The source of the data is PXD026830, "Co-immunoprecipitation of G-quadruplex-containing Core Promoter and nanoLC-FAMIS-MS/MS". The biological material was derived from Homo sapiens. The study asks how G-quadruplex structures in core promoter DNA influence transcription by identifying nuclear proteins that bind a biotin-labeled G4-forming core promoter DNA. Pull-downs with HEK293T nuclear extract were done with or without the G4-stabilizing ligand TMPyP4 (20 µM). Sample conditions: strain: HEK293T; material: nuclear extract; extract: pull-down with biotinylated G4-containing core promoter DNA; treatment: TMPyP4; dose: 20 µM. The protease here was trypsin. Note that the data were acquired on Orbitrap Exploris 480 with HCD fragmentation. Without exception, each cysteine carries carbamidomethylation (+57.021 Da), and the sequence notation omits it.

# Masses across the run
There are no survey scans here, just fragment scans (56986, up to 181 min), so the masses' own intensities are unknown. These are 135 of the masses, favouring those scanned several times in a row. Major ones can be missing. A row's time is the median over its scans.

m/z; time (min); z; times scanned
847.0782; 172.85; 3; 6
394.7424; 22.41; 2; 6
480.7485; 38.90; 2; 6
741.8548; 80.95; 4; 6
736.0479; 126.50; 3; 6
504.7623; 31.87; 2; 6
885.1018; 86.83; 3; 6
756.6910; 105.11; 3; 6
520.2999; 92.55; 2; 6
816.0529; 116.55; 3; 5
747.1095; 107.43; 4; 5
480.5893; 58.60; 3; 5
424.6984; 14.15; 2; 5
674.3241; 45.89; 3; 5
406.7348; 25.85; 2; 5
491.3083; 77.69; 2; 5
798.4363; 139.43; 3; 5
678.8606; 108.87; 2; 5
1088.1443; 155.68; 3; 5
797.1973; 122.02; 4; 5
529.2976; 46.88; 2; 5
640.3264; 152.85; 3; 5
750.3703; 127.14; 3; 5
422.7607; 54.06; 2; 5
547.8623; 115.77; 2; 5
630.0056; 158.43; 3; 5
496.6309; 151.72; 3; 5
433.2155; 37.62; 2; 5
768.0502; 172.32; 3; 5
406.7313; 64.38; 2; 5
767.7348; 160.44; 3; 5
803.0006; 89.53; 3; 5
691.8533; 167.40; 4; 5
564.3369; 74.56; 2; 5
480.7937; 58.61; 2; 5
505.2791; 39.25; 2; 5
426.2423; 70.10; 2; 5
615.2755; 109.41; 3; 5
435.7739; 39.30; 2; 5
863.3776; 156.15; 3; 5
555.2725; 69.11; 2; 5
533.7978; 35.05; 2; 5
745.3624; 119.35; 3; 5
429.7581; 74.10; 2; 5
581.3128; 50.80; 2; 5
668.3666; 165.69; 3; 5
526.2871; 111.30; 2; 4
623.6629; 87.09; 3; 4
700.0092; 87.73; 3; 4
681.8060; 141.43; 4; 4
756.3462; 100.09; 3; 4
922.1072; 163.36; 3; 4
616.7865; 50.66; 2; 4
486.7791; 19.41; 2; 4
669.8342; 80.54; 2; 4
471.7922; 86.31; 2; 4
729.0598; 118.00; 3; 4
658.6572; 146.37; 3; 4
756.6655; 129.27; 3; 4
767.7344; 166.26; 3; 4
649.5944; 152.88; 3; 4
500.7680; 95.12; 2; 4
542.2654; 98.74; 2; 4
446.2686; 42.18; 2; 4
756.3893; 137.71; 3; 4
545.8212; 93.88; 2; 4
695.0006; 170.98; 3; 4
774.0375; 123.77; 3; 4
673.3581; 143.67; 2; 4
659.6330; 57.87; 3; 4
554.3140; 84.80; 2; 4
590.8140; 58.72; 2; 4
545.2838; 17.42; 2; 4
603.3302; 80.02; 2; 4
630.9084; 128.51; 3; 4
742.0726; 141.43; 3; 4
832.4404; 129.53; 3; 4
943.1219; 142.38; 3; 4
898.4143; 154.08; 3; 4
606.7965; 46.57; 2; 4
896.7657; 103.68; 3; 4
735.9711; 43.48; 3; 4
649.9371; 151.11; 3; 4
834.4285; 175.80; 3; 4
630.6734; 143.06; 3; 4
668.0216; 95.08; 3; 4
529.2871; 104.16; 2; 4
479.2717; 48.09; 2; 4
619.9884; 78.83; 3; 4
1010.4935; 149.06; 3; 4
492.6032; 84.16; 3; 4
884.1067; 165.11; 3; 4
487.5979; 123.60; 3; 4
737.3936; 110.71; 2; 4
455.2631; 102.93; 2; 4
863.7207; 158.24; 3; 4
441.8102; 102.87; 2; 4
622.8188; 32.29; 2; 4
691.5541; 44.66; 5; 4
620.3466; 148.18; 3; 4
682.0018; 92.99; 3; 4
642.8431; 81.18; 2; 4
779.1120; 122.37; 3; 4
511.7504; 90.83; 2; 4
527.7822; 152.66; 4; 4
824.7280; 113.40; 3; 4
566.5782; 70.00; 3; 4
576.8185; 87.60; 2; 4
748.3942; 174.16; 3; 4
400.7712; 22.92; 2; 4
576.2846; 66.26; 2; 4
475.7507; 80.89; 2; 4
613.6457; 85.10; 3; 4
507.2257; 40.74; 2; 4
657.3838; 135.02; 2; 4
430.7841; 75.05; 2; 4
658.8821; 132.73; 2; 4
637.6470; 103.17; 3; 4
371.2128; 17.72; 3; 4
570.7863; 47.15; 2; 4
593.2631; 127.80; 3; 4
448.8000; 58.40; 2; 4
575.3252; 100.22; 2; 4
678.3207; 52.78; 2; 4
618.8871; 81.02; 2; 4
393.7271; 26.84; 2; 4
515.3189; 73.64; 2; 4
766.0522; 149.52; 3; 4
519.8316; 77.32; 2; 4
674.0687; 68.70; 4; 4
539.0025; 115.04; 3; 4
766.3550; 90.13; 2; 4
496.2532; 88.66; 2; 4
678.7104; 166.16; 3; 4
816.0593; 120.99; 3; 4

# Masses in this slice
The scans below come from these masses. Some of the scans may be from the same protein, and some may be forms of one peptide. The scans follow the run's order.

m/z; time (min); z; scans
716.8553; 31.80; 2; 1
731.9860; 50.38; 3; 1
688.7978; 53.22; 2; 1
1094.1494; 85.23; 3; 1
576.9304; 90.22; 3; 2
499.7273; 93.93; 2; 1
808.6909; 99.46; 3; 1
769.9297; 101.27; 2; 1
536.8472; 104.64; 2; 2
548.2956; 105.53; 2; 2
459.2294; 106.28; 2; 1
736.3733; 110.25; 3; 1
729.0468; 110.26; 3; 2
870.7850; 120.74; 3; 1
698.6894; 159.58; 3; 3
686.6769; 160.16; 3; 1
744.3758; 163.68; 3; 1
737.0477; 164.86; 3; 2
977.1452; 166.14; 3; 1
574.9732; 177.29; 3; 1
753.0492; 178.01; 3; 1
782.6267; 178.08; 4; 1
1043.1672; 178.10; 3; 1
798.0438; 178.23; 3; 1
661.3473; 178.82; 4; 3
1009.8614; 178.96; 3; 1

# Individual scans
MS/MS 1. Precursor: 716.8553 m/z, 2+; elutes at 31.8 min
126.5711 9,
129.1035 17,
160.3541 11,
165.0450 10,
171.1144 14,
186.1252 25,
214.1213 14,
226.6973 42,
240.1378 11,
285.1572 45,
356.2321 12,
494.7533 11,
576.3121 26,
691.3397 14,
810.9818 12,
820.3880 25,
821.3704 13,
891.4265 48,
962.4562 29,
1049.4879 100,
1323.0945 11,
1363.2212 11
Peak annotations:
b2 171.11
int NV-CO 186.13
int NV 214.12
b3 285.16
y5 576.31
y6 691.34
y7 820.39
y8 891.43
y9 962.46
y10 1049.49
Suggested sequence: VANVSAAEDSVSQR
How sure: secure
Source protein: Probable ATP-dependent RNA helicase DDX56 (DDX56, Q9NY93)

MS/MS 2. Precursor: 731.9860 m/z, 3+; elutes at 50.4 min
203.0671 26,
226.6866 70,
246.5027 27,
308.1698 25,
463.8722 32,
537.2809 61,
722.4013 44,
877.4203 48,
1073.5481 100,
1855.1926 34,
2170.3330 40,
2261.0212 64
Peak annotations:
b2 203.07
y9^2+ 537.28
y7 877.42
y9 1073.55
Suggested sequence: SDSESEEEDLPVGEEVCKR
How sure: uncertain
Source protein: Insulin receptor substrate 4 (IRS4, O14654), if the peptide is right

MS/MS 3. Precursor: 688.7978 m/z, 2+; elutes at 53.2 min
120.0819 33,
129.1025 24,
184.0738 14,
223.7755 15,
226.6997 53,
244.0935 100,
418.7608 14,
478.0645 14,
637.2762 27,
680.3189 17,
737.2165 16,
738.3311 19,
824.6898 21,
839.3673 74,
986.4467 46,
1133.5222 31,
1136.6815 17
Peak annotations:
immonium F 120.08
b2 244.09
y6 637.28
y7 738.33
y8 839.37
y9 986.45
y10 1133.52
Suggested sequence: DQFFTTSSCAGR
How sure: probable
Source protein: tRNA wybutosine-synthesizing protein 3 homolog (TYW3, Q6IPR3)

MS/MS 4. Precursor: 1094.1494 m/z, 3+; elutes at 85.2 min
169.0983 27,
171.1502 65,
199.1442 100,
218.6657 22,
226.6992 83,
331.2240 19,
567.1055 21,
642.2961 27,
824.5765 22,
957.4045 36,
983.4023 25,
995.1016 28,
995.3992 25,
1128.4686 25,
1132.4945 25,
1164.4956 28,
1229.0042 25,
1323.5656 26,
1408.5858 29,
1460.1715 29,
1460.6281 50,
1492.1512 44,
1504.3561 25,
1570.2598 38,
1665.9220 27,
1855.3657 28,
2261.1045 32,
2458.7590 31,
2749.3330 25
Peak annotations:
a2 171.15
b2 199.14
y2 331.22
y19^2+ 1128.47
y11 1323.57
y26^2+ 1492.15
Suggested sequence: VVVPATEEEAEVDEFPTDGEM(ox)SAQEEDRR
How sure: uncertain
Source protein: Pescadillo homolog (PES1, O00541), if the peptide is right

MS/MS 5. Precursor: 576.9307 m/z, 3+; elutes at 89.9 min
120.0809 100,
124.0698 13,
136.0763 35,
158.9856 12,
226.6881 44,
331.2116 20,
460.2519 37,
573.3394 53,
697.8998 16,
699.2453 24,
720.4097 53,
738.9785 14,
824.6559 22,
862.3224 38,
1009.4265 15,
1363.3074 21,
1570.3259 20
Peak annotations:
immonium F 120.08
immonium Y 136.08
y3 331.21
y4 460.25
y5 573.34
y6 720.41
b7 862.32
Suggested sequence: CGHSEQYFFLEVGR
How sure: probable
Source protein: Insulin receptor substrate 4 (IRS4, O14654)

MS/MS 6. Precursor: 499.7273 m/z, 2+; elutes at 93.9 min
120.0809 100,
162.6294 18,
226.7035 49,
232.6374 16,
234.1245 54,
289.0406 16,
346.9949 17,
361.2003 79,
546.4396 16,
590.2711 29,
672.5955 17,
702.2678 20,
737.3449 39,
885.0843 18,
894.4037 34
Peak annotations:
immonium F 120.08
a2 234.12
y2 361.20
y4 590.27
y5 737.34
Suggested sequence: NFFNDWR
How sure: secure
Source protein: DNA topoisomerase I, mitochondrial (TOP1MT, Q969P6)

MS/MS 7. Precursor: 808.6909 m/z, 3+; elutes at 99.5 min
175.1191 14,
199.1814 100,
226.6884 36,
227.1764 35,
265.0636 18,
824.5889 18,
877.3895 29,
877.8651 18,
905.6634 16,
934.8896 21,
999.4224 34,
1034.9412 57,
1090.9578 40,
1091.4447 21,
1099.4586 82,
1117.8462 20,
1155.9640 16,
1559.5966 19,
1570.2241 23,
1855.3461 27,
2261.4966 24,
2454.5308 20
Peak annotations:
y1 175.12
a2 199.18
b2 227.18
y15^2+ 934.89
y16^2+ 999.42
y17^2+ 1034.94
y18-NH3^2+ 1090.96
y18^2+ 1099.46
Suggested sequence: LIEAEDNMNCQMSNITVTYR, carrying a sodium ion in place of a proton (+21.982 Da) at an undetermined site
How sure: outside chance
Source protein: Small nuclear ribonucleoprotein Sm D3 (SNRPD3, P62318), if the peptide is right

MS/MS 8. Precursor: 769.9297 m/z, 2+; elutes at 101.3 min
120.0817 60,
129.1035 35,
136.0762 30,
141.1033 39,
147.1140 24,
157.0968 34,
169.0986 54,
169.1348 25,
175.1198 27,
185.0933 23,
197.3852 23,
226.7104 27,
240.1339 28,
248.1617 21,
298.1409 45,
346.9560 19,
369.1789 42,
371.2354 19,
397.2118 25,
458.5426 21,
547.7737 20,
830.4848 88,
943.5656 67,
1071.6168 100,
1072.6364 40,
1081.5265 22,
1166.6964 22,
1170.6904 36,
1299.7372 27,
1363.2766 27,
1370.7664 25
Peak annotations:
a2 141.10
b2 169.10
y1 175.12
b3 240.13
int PAE 298.14
b4 369.18
int PAEV 397.21
y7 830.48
y8 943.57
y9 1071.62
y10 1170.69
y11 1299.74
y12 1370.77
Suggested sequence: APAEVQITAEQLLR
How sure: secure
Source protein: Crooked neck-like protein 1 (CRNKL1, Q9BZJ0)

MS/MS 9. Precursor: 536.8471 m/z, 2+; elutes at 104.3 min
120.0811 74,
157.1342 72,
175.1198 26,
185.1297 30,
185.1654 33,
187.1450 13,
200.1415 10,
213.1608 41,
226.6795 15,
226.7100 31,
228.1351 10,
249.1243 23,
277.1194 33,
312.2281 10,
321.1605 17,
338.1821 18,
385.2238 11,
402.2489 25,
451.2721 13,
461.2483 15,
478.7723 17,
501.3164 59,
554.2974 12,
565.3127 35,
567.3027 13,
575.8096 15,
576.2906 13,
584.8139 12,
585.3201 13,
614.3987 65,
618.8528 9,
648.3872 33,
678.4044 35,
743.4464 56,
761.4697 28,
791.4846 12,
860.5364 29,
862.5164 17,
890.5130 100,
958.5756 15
Peak annotations:
immonium F 120.08
y1 175.12
a2 185.17
b2 213.16
b3 312.23
y3-NH3 385.22
y3 402.25
y4 501.32
y5 648.39
y6 761.47
y7 860.54
Suggested sequence: VLVLFVVQR
How sure: secure
Source protein: Roquin-1 (RC3H1, Q5TC82) (or a close relative)

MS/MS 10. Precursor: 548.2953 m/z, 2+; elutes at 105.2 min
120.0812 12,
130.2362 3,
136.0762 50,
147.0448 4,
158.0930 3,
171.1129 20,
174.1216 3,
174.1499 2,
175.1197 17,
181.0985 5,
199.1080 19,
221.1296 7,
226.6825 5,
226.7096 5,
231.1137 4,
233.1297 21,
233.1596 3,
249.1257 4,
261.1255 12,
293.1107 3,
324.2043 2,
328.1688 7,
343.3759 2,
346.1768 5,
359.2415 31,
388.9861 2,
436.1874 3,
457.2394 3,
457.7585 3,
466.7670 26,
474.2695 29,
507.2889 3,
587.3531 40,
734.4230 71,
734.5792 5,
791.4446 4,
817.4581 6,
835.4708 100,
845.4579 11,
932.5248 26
Peak annotations:
immonium F 120.08
immonium Y 136.08
y1-NH3 158.09
int PT-CO 171.11
y1 175.12
int PT-H2O 181.10
int PT 199.11
int TF-CO 221.13
int TF-H2O 231.11
a2 233.13
int TF 249.13
b2 261.13
int PTF-H2O 328.17
int PTF 346.18
y3 359.24
y4-NH3 457.24
y8-H2O^2+ 457.76
y8^2+ 466.77
y4 474.27
y5 587.35
y6 734.42
y7-H2O 817.46
y7 835.47
y8 932.52
Suggested sequence: YPTFIDALR
How sure: secure
Source protein: Pescadillo homolog (PES1, O00541)

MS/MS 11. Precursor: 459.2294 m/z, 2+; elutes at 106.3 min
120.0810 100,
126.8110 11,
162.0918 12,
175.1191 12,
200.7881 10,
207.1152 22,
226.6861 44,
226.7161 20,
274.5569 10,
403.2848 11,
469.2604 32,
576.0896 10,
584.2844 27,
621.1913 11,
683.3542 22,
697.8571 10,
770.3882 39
Peak annotations:
immonium F 120.08
y1 175.12
a2 207.12
y3 469.26
y4 584.28
y5 683.35
y6 770.39
Suggested sequence: FSVDFFR
How sure: secure
Source protein: U3 small nucleolar RNA-associated protein 6 homolog (UTP6, Q9NYH9)

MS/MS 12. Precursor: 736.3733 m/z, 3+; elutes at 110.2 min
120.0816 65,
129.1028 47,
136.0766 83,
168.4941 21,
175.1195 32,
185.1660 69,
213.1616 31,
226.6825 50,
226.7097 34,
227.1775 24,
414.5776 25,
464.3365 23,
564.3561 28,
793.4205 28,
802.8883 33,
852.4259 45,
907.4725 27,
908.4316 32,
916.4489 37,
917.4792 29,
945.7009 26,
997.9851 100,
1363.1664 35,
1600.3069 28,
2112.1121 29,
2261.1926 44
Peak annotations:
immonium F 120.08
immonium Y 136.08
y1 175.12
a2 185.17
b2 213.16
int LL 227.18
y4 564.36
y6 793.42
y13^2+ 802.89
y14^2+ 852.43
y7 907.47
y15^2+ 916.45
y16^2+ 997.99
Suggested sequence: VLYQVEGFVDKNNDLLYR with a sodium ion in place of a proton (+21.982 Da); the site is not settled
How sure: uncertain
Source protein: Unconventional myosin-Ib (MYO1B, O43795), if the peptide is right

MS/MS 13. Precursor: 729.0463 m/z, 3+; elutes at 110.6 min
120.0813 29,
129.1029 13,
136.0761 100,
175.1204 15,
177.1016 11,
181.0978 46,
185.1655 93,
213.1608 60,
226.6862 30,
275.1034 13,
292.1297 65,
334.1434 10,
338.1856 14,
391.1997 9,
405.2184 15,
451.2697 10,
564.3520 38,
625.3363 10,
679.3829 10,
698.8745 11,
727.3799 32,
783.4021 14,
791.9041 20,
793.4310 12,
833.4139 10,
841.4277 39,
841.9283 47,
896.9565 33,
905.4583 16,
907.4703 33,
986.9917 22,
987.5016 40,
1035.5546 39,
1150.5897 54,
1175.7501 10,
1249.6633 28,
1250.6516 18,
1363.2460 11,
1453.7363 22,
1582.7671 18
Peak annotations:
immonium F 120.08
immonium Y 136.08
y1 175.12
a2 185.17
b2 213.16
int YQ 292.13
int EGF 334.14
y2 338.19
int YQV 391.20
int LYQ 405.22
y3 451.27
y4 564.35
y10^2+ 625.34
y5 679.38
y11^2+ 698.87
y12^2+ 727.38
y13-NH3^2+ 783.40
y13^2+ 791.90
y6 793.43
y14^2+ 841.43
y14^2+ isotope 841.93
y15-NH3^2+ 896.96
y15^2+ 905.46
y7 907.47
y16^2+ 986.99
y16^2+ isotope 987.50
b9 1035.55
b10 1150.59
y10 1249.66
y12 1453.74
Suggested sequence: VLYQVEGFVDKNNDLLYR
How sure: secure
Source protein: Unconventional myosin-Ib (MYO1B, O43795)

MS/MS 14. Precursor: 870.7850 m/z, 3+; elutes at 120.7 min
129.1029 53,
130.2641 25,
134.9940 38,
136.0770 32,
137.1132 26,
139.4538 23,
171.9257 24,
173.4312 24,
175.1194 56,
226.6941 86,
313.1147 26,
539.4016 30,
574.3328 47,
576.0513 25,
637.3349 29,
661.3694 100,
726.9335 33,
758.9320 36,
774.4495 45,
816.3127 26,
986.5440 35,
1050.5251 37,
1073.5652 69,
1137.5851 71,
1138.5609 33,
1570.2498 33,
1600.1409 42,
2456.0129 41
Peak annotations:
immonium Y 136.08
y1 175.12
b5 539.40
y5 574.33
b11^2+ 637.33
y6 661.37
y7 774.45
y9 1050.53
y10-CH4SO 1073.57
Suggested sequence: KLAILAEQYDQSISEM(ox)LSSQALR
How sure: probable
Source protein: Isoform 2 of Serine/threonine-protein kinase TAO2 (TAOK2, Q9UL54-2)

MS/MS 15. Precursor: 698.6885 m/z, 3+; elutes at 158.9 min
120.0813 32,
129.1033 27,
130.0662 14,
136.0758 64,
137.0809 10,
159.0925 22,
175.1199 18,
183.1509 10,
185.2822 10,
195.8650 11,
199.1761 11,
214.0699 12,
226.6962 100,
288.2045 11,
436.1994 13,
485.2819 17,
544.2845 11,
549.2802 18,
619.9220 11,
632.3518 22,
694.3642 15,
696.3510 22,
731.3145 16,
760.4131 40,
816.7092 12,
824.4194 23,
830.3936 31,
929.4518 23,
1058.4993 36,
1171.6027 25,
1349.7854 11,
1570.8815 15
Peak annotations:
immonium F 120.08
b3^2+ 137.08
y1 175.12
y3 436.20
y4-CH4SO 485.28
y4 549.28
y5-CH4SO 632.35
y5 696.35
b7 731.31
y6-CH4SO 760.41
y6 824.42
b8 830.39
b9 929.45
b10 1058.50
b11 1171.60
Suggested sequence: KGSVDEDVVELVQFLNM(ox)R
How sure: secure
Source protein: tRNA wybutosine-synthesizing protein 3 homolog (TYW3, Q6IPR3)

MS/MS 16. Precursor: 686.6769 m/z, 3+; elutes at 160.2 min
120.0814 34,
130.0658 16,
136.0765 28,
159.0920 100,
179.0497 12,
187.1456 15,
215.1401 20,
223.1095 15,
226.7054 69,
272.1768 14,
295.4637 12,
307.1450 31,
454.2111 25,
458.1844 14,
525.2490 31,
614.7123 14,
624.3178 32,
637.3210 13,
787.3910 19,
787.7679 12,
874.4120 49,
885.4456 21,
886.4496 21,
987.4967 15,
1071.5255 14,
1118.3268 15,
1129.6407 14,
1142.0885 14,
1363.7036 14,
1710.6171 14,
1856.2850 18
Peak annotations:
immonium F 120.08
immonium Y 136.08
immonium W 159.09
y2 307.15
y3 454.21
int DDVQ 458.18
y4 525.25
y5 624.32
y7 874.41
b7 885.45
b7 isotope 886.45
y8 987.50
b8 1071.53
Suggested sequence: WKDDVQLWLSYVAFCK
How sure: secure
Source protein: U3 small nucleolar RNA-associated protein 6 homolog (UTP6, Q9NYH9)

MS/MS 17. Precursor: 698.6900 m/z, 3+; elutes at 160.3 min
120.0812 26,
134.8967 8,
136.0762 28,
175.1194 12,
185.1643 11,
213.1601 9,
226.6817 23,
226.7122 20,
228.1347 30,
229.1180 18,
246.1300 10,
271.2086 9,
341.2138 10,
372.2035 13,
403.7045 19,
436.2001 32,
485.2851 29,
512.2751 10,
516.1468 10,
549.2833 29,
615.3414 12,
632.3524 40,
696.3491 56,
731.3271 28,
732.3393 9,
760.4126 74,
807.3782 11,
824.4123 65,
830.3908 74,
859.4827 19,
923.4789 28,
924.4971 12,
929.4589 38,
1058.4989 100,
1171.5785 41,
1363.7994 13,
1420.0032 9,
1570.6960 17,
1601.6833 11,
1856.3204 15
Same precursor as scan 15. The peaks in common include that scan's b9, b10, b11, y1, y3, y4, y5 and y6.
Peak annotations:
immonium F 120.08
y1 175.12
int LV-CO 185.16
int LV 213.16
int VQ 228.13
int VE 229.12
y3 436.20
y4-CH4SO 485.29
y4 549.28
y5-CH4SO 632.35
y5 696.35
b7 731.33
y6-CH4SO 760.41
y6-NH3 807.38
y6 824.41
b8 830.39
y7-CH4SO 859.48
y7 923.48
b9 929.46
b10 1058.50
b11 1171.58
Suggested sequence: KGSVDEDVVELVQFLNM(ox)R
How sure: secure
Source protein: tRNA wybutosine-synthesizing protein 3 homolog (TYW3, Q6IPR3)

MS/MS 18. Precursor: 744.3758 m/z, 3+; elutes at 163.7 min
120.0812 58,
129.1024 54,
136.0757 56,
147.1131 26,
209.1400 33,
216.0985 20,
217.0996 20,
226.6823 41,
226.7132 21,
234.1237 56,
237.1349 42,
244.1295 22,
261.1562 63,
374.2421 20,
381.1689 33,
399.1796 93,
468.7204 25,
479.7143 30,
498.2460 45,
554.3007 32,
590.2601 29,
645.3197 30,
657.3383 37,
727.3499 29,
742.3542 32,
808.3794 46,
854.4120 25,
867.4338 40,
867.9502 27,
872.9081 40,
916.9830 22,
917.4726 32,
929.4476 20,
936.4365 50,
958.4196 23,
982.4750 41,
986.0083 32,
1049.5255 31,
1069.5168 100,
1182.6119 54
Peak annotations:
immonium F 120.08
y1-H2O 129.10
immonium Y 136.08
y1 147.11
int HV-CO 209.14
int SGA 216.10
a2 234.12
int HV 237.13
y2-NH3 244.13
y2 261.16
y3 374.24
b3-H2O 381.17
b3 399.18
b7^2+ 468.72
b4 498.25
b5 645.32
y17^3+ 657.34
b6 808.38
y7 854.41
y15^2+ 867.43
b15^2+ 872.91
y16^2+ 916.98
b16^2+ 929.45
b7 936.44
y9 982.48
b8 1049.53
y10 1069.52
y11 1182.61
Suggested sequence: NFHVFYQLLSGASEELLNK with a sodium ion in place of a proton (+21.982 Da); the site is not settled
How sure: probable
Source protein: Unconventional myosin-Ib (MYO1B, O43795)

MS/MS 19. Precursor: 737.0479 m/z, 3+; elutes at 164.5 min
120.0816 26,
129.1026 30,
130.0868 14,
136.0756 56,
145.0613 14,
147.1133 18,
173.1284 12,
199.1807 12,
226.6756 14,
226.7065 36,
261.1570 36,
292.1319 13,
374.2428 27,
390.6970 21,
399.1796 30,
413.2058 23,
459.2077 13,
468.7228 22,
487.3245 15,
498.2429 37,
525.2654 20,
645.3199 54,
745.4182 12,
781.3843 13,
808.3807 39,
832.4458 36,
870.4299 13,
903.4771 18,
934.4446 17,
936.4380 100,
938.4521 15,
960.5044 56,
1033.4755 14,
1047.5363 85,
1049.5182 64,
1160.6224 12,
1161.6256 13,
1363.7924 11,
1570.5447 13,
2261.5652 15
Relative to scan 18, the neutral mass is about 21.98 Da lighter. Shared peaks include scan 18's b5, b6, b7, b7^2+, b8, y1, y2 and y3. Moved by the same mass: that scan's y7 to 832.45, y9 to 960.50, y10 to 1047.54, y11 to 1160.62.
Peak annotations:
immonium F 120.08
y1-H2O 129.10
y1-NH3 130.09
immonium Y 136.08
int SG 145.06
y1 147.11
y2 261.16
int YQ 292.13
y3 374.24
b3 399.18
int SEEL 459.21
b7^2+ 468.72
y4 487.32
b4 498.24
b8^2+ 525.27
b5 645.32
y6 745.42
b6 808.38
y7 832.45
y8 903.48
b7 936.44
y9 960.50
y10 1047.54
b8 1049.52
y11 1160.62
y11 isotope 1161.63
Suggested sequence: NFHVFYQLLSGASEELLNK
How sure: secure
Source protein: Unconventional myosin-Ib (MYO1B, O43795)

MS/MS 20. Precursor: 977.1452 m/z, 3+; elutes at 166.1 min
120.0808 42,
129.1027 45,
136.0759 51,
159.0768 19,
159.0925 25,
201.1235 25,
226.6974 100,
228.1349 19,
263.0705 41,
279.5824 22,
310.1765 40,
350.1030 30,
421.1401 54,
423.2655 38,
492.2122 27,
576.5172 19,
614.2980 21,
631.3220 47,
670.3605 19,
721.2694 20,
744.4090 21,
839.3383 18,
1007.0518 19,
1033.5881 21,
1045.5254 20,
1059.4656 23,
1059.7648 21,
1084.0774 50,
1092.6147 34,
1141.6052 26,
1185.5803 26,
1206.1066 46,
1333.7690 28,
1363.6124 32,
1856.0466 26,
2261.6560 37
Peak annotations:
y1-H2O 129.10
immonium Y 136.08
b2 159.08
immonium W 159.09
y2 310.18
int SM(ox)D 350.10
b4 421.14
y3 423.27
int PDYSEE 721.27
y18^2+ 1084.08
y9 1092.61
Suggested sequence: ASM(ox)DVENPDYSEEILKGELAWIIYK
How sure: probable
Source protein: U3 small nucleolar RNA-associated protein 6 homolog (UTP6, Q9NYH9)

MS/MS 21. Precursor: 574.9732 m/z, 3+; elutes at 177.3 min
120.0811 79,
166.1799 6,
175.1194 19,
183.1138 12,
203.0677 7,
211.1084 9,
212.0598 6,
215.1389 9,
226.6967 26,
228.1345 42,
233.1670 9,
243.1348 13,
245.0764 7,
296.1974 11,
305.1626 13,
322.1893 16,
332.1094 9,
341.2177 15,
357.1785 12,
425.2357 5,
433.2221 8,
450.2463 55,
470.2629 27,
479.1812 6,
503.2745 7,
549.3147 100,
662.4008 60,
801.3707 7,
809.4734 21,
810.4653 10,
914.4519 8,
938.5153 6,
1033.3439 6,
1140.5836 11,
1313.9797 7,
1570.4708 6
Peak annotations:
immonium F 120.08
y1 175.12
int SD 203.07
b2-NH3 211.11
int IE-CO 215.14
b2 228.13
int IE 243.13
int DE 245.08
y2-NH3 305.16
y2 322.19
int SDE 332.11
b3 341.22
int NIE 357.18
y3-NH3 433.22
y3 450.25
b4 470.26
int SDEF 479.18
y4 549.31
y5 662.40
y6 809.47
b8 914.45
y7 938.52
y9 1140.58
Suggested sequence: LNIEISDEFLVQFR
How sure: secure
Source protein: Unconventional myosin-Ib (MYO1B, O43795)

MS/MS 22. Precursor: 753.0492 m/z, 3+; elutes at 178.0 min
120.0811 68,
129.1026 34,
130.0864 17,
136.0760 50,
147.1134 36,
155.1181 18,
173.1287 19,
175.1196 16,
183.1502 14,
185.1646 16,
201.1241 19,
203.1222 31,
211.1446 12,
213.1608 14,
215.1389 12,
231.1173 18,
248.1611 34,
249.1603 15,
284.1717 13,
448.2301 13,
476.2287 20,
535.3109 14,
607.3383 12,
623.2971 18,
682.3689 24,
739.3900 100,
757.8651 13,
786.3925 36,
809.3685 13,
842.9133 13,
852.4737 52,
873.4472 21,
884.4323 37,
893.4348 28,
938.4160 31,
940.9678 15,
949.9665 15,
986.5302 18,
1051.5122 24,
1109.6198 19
Peak annotations:
immonium F 120.08
immonium Y 136.08
y1 175.12
a2 203.12
b2 231.12
y5 682.37
y6 739.39
y7 852.47
Suggested sequence: VMATFTEFYTTLLGFVNFR
How sure: probable
Source protein: Pescadillo homolog (PES1, O00541)

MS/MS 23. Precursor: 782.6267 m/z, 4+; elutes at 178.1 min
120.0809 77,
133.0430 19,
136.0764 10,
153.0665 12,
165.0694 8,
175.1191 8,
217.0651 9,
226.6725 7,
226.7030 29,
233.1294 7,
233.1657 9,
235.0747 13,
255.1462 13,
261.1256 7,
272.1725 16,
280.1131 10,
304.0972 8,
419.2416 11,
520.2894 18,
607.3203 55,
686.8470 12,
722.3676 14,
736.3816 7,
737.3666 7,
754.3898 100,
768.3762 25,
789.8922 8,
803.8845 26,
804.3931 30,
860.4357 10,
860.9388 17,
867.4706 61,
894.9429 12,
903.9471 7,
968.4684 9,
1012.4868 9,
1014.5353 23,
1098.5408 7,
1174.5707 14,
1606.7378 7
Peak annotations:
immonium F 120.08
immonium C(cam) 133.04
immonium Y 136.08
y1 175.12
int SM(ox)-H2O 217.07
a2 233.13
int SM(ox) 235.07
y2-NH3 255.15
b2 261.13
y2 272.17
y3 419.24
y4 520.29
y5 607.32
y6-H2O 736.38
y6-NH3 737.37
y6 754.39
b13^2+ 768.38
b14^2+ 803.88
b14^2+ isotope 804.39
b15^2+ 860.44
b15^2+ isotope 860.94
y7 867.47
b16-H2O^2+ 894.94
b16^2+ 903.95
y16^2+ 968.47
y8 1014.54
y9 1174.57
Suggested sequence: YPTFIDALRDLDDALSM(ox)CFLFSTFPR
How sure: secure
Source protein: Pescadillo homolog (PES1, O00541)

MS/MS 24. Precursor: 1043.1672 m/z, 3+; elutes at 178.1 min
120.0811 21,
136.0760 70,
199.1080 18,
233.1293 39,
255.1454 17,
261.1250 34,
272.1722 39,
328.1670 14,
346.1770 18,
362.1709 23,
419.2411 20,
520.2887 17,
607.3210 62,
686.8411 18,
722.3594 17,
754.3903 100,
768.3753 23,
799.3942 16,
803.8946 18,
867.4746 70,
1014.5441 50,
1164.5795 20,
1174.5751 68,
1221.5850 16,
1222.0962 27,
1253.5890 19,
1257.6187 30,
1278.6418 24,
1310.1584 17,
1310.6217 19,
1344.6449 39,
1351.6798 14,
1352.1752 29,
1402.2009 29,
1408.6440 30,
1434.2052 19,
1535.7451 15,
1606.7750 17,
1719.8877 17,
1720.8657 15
The same neutral mass as scan 23, in a different charge state and at about the same time. Recurring here: scan 23's y2, y3, y4, y5, y6, y7, y8 and y9.
Peak annotations:
immonium F 120.08
immonium Y 136.08
int PT 199.11
a2 233.13
y2-NH3 255.15
b2 261.13
y2 272.17
int PTF-H2O 328.17
int PTF 346.18
b3 362.17
y3 419.24
y4 520.29
y5 607.32
y6 754.39
b13^2+ 768.38
b14^2+ 803.89
y7 867.47
y8 1014.54
y9 1174.58
y21^2+ 1253.59
y10-CH4SO 1257.62
y11-CH4SO 1344.64
y24-CH4SO^2+ 1402.20
y11 1408.64
y24^2+ 1434.21
b13 1535.75
b14 1606.78
Suggested sequence: YPTFIDALRDLDDALSM(ox)CFLFSTFPR
How sure: secure
Source protein: Pescadillo homolog (PES1, O00541)

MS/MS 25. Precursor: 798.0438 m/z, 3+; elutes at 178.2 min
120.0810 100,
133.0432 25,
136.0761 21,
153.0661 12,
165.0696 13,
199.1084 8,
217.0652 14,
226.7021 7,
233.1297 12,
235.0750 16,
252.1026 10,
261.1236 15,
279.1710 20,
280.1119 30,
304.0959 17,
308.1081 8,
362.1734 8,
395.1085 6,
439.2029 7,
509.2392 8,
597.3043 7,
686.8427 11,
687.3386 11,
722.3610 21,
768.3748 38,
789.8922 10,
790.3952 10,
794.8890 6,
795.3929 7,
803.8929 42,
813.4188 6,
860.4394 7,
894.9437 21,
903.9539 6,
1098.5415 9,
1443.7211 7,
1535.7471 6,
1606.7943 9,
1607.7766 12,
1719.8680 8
Against scan 23, this peptide measures about 735.37 Da lighter. Shared peaks include that scan's b2, b13^2+, b14^2+, b15^2+ and b16^2+. Moved by the same mass: scan 23's y8 to 279.17 (y2 here), y9 to 439.20 (y3 here).
Peak annotations:
immonium F 120.08
immonium C(cam) 133.04
immonium Y 136.08
int PT 199.11
int SM(ox)-H2O 217.07
a2 233.13
int SM(ox) 235.08
b2 261.12
y2 279.17
int CF-CO 280.11
int CF 308.11
b3 362.17
int SM(ox)C 395.11
y3 439.20
b4 509.24
y6-CH4SO 722.36
b13^2+ 768.37
b14-H2O^2+ 794.89
b14-NH3^2+ 795.39
b14^2+ 803.89
b15^2+ 860.44
b16-H2O^2+ 894.94
b16^2+ 903.95
b13 1535.75
b14 1606.79
b15 1719.87
Suggested sequence: YPTFIDALRDLDDALSM(ox)CFL
How sure: probable
Source protein: Pescadillo homolog (PES1, O00541)

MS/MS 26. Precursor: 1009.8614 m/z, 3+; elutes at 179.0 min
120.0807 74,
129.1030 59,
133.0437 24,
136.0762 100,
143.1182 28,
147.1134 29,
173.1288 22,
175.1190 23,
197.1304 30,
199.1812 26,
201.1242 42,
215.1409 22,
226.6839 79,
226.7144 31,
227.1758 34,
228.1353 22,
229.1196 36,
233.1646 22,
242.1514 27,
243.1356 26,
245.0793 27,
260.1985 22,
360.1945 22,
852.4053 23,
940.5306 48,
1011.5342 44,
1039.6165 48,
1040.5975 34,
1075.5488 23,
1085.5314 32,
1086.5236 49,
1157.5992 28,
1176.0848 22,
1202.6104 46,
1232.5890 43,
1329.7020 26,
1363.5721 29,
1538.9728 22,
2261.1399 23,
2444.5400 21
Peak annotations:
immonium F 120.08
y1-H2O 129.10
y1 147.11
y2 260.20
b9 1039.62
y9 1085.53
y10 1232.59
Suggested sequence: LRDSLELLVVDEADLLFSFGFEEELK as its M+1 isotope
How sure: uncertain
Source protein: Probable ATP-dependent RNA helicase DDX56 (DDX56, Q9NY93), if the peptide is right

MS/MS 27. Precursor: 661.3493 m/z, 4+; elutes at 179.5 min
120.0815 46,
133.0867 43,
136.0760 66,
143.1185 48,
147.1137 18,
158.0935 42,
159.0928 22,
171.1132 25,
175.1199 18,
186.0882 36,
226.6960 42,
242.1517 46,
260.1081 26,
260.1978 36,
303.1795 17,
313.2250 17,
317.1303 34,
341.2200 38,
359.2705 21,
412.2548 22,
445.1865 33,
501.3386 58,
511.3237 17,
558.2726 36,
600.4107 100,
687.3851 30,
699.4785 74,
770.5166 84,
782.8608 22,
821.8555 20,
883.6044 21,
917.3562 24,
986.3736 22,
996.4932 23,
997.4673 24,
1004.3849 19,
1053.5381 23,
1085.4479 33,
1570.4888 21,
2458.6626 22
Peak annotations:
immonium F 120.08
int AV-CO 143.12
y1 147.11
a2 158.09
int AV 171.11
b2 186.09
int QI 242.15
int MQ 260.11
y2 260.20
b3 317.13
int QIV 341.22
y3 359.27
b4 445.19
y5 501.34
b5 558.27
y6 600.41
y7 699.48
y8 770.52
b15-H2O^2+ 821.86
y9 883.60
Suggested sequence: NAMQIVGFMDHEAESVLAVVAAVLK
How sure: secure
Source protein: Unconventional myosin-Ib (MYO1B, O43795)

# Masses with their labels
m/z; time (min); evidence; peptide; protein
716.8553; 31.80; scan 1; VANVSAAEDSVSQR; DDX56
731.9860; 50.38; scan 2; SDSESEEEDLPVGEEVCKR (uncertain); IRS4, if the peptide is right
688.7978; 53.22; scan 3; DQFFTTSSCAGR; TYW3
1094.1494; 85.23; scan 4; VVVPATEEEAEVDEFPTDGEM(ox)SAQEEDRR (uncertain); PES1, if the peptide is right
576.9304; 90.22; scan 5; CGHSEQYFFLEVGR; IRS4
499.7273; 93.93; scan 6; NFFNDWR; TOP1MT
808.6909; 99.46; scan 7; LIEAEDNMNCQMSNITVTYR + a sodium ion in place of a proton (+21.982 Da) (site open) (only a guess); SNRPD3, if the peptide is right
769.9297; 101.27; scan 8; APAEVQITAEQLLR; CRNKL1
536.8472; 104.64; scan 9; VLVLFVVQR; RC3H1 (or a close relative)
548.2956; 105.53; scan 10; YPTFIDALR; PES1
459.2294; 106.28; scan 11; FSVDFFR; UTP6
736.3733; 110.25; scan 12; VLYQVEGFVDKNNDLLYR and a sodium ion in place of a proton (+21.982 Da), position not fixed by the fragments (only a guess); MYO1B, if the peptide is right
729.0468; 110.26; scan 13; VLYQVEGFVDKNNDLLYR; MYO1B
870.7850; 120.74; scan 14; KLAILAEQYDQSISEM(ox)LSSQALR; TAOK2
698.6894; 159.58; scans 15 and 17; KGSVDEDVVELVQFLNM(ox)R; TYW3
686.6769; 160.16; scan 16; WKDDVQLWLSYVAFCK; UTP6
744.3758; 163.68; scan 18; NFHVFYQLLSGASEELLNK with a sodium ion in place of a proton (+21.982 Da); the site is not settled; MYO1B
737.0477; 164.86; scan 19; NFHVFYQLLSGASEELLNK; MYO1B
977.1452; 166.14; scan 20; ASM(ox)DVENPDYSEEILKGELAWIIYK; UTP6
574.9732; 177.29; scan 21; LNIEISDEFLVQFR; MYO1B
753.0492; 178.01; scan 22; VMATFTEFYTTLLGFVNFR; PES1
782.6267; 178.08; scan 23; YPTFIDALRDLDDALSM(ox)CFLFSTFPR; PES1
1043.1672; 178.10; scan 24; YPTFIDALRDLDDALSM(ox)CFLFSTFPR; PES1
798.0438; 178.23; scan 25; YPTFIDALRDLDDALSM(ox)CFL; PES1
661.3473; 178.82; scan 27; NAMQIVGFMDHEAESVLAVVAAVLK; MYO1B
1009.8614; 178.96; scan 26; LRDSLELLVVDEADLLFSFGFEEELK as its M+1 isotope (uncertain); DDX56, if the peptide is right

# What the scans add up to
- Scans 3, 15 and 17: 2 peptides of tRNA wybutosine-synthesizing protein 3 homolog (TYW3, Q6IPR3). These scans cover residues 23-52 of its 259 residues.
- Scans 10, 22, 23, 24 and 25: 4 peptides of Pescadillo homolog (PES1, O00541). These scans cover residues 124-149 and 219-237 of its 588 residues. Scan 4 may belong here too.
- Scans 11, 16 and 20: 3 peptides of U3 small nucleolar RNA-associated protein 6 homolog (UTP6, Q9NYH9). These scans cover residues 103-118, 203-227 and 506-512 of its 597 residues.
- Scans 13, 18, 19, 21 and 27: 4 peptides of Unconventional myosin-Ib (MYO1B, O43795). These scans cover residues 204-222, 256-280, 519-536 and 1089-1102 of its 1136 residues. Scan 12 may belong here too.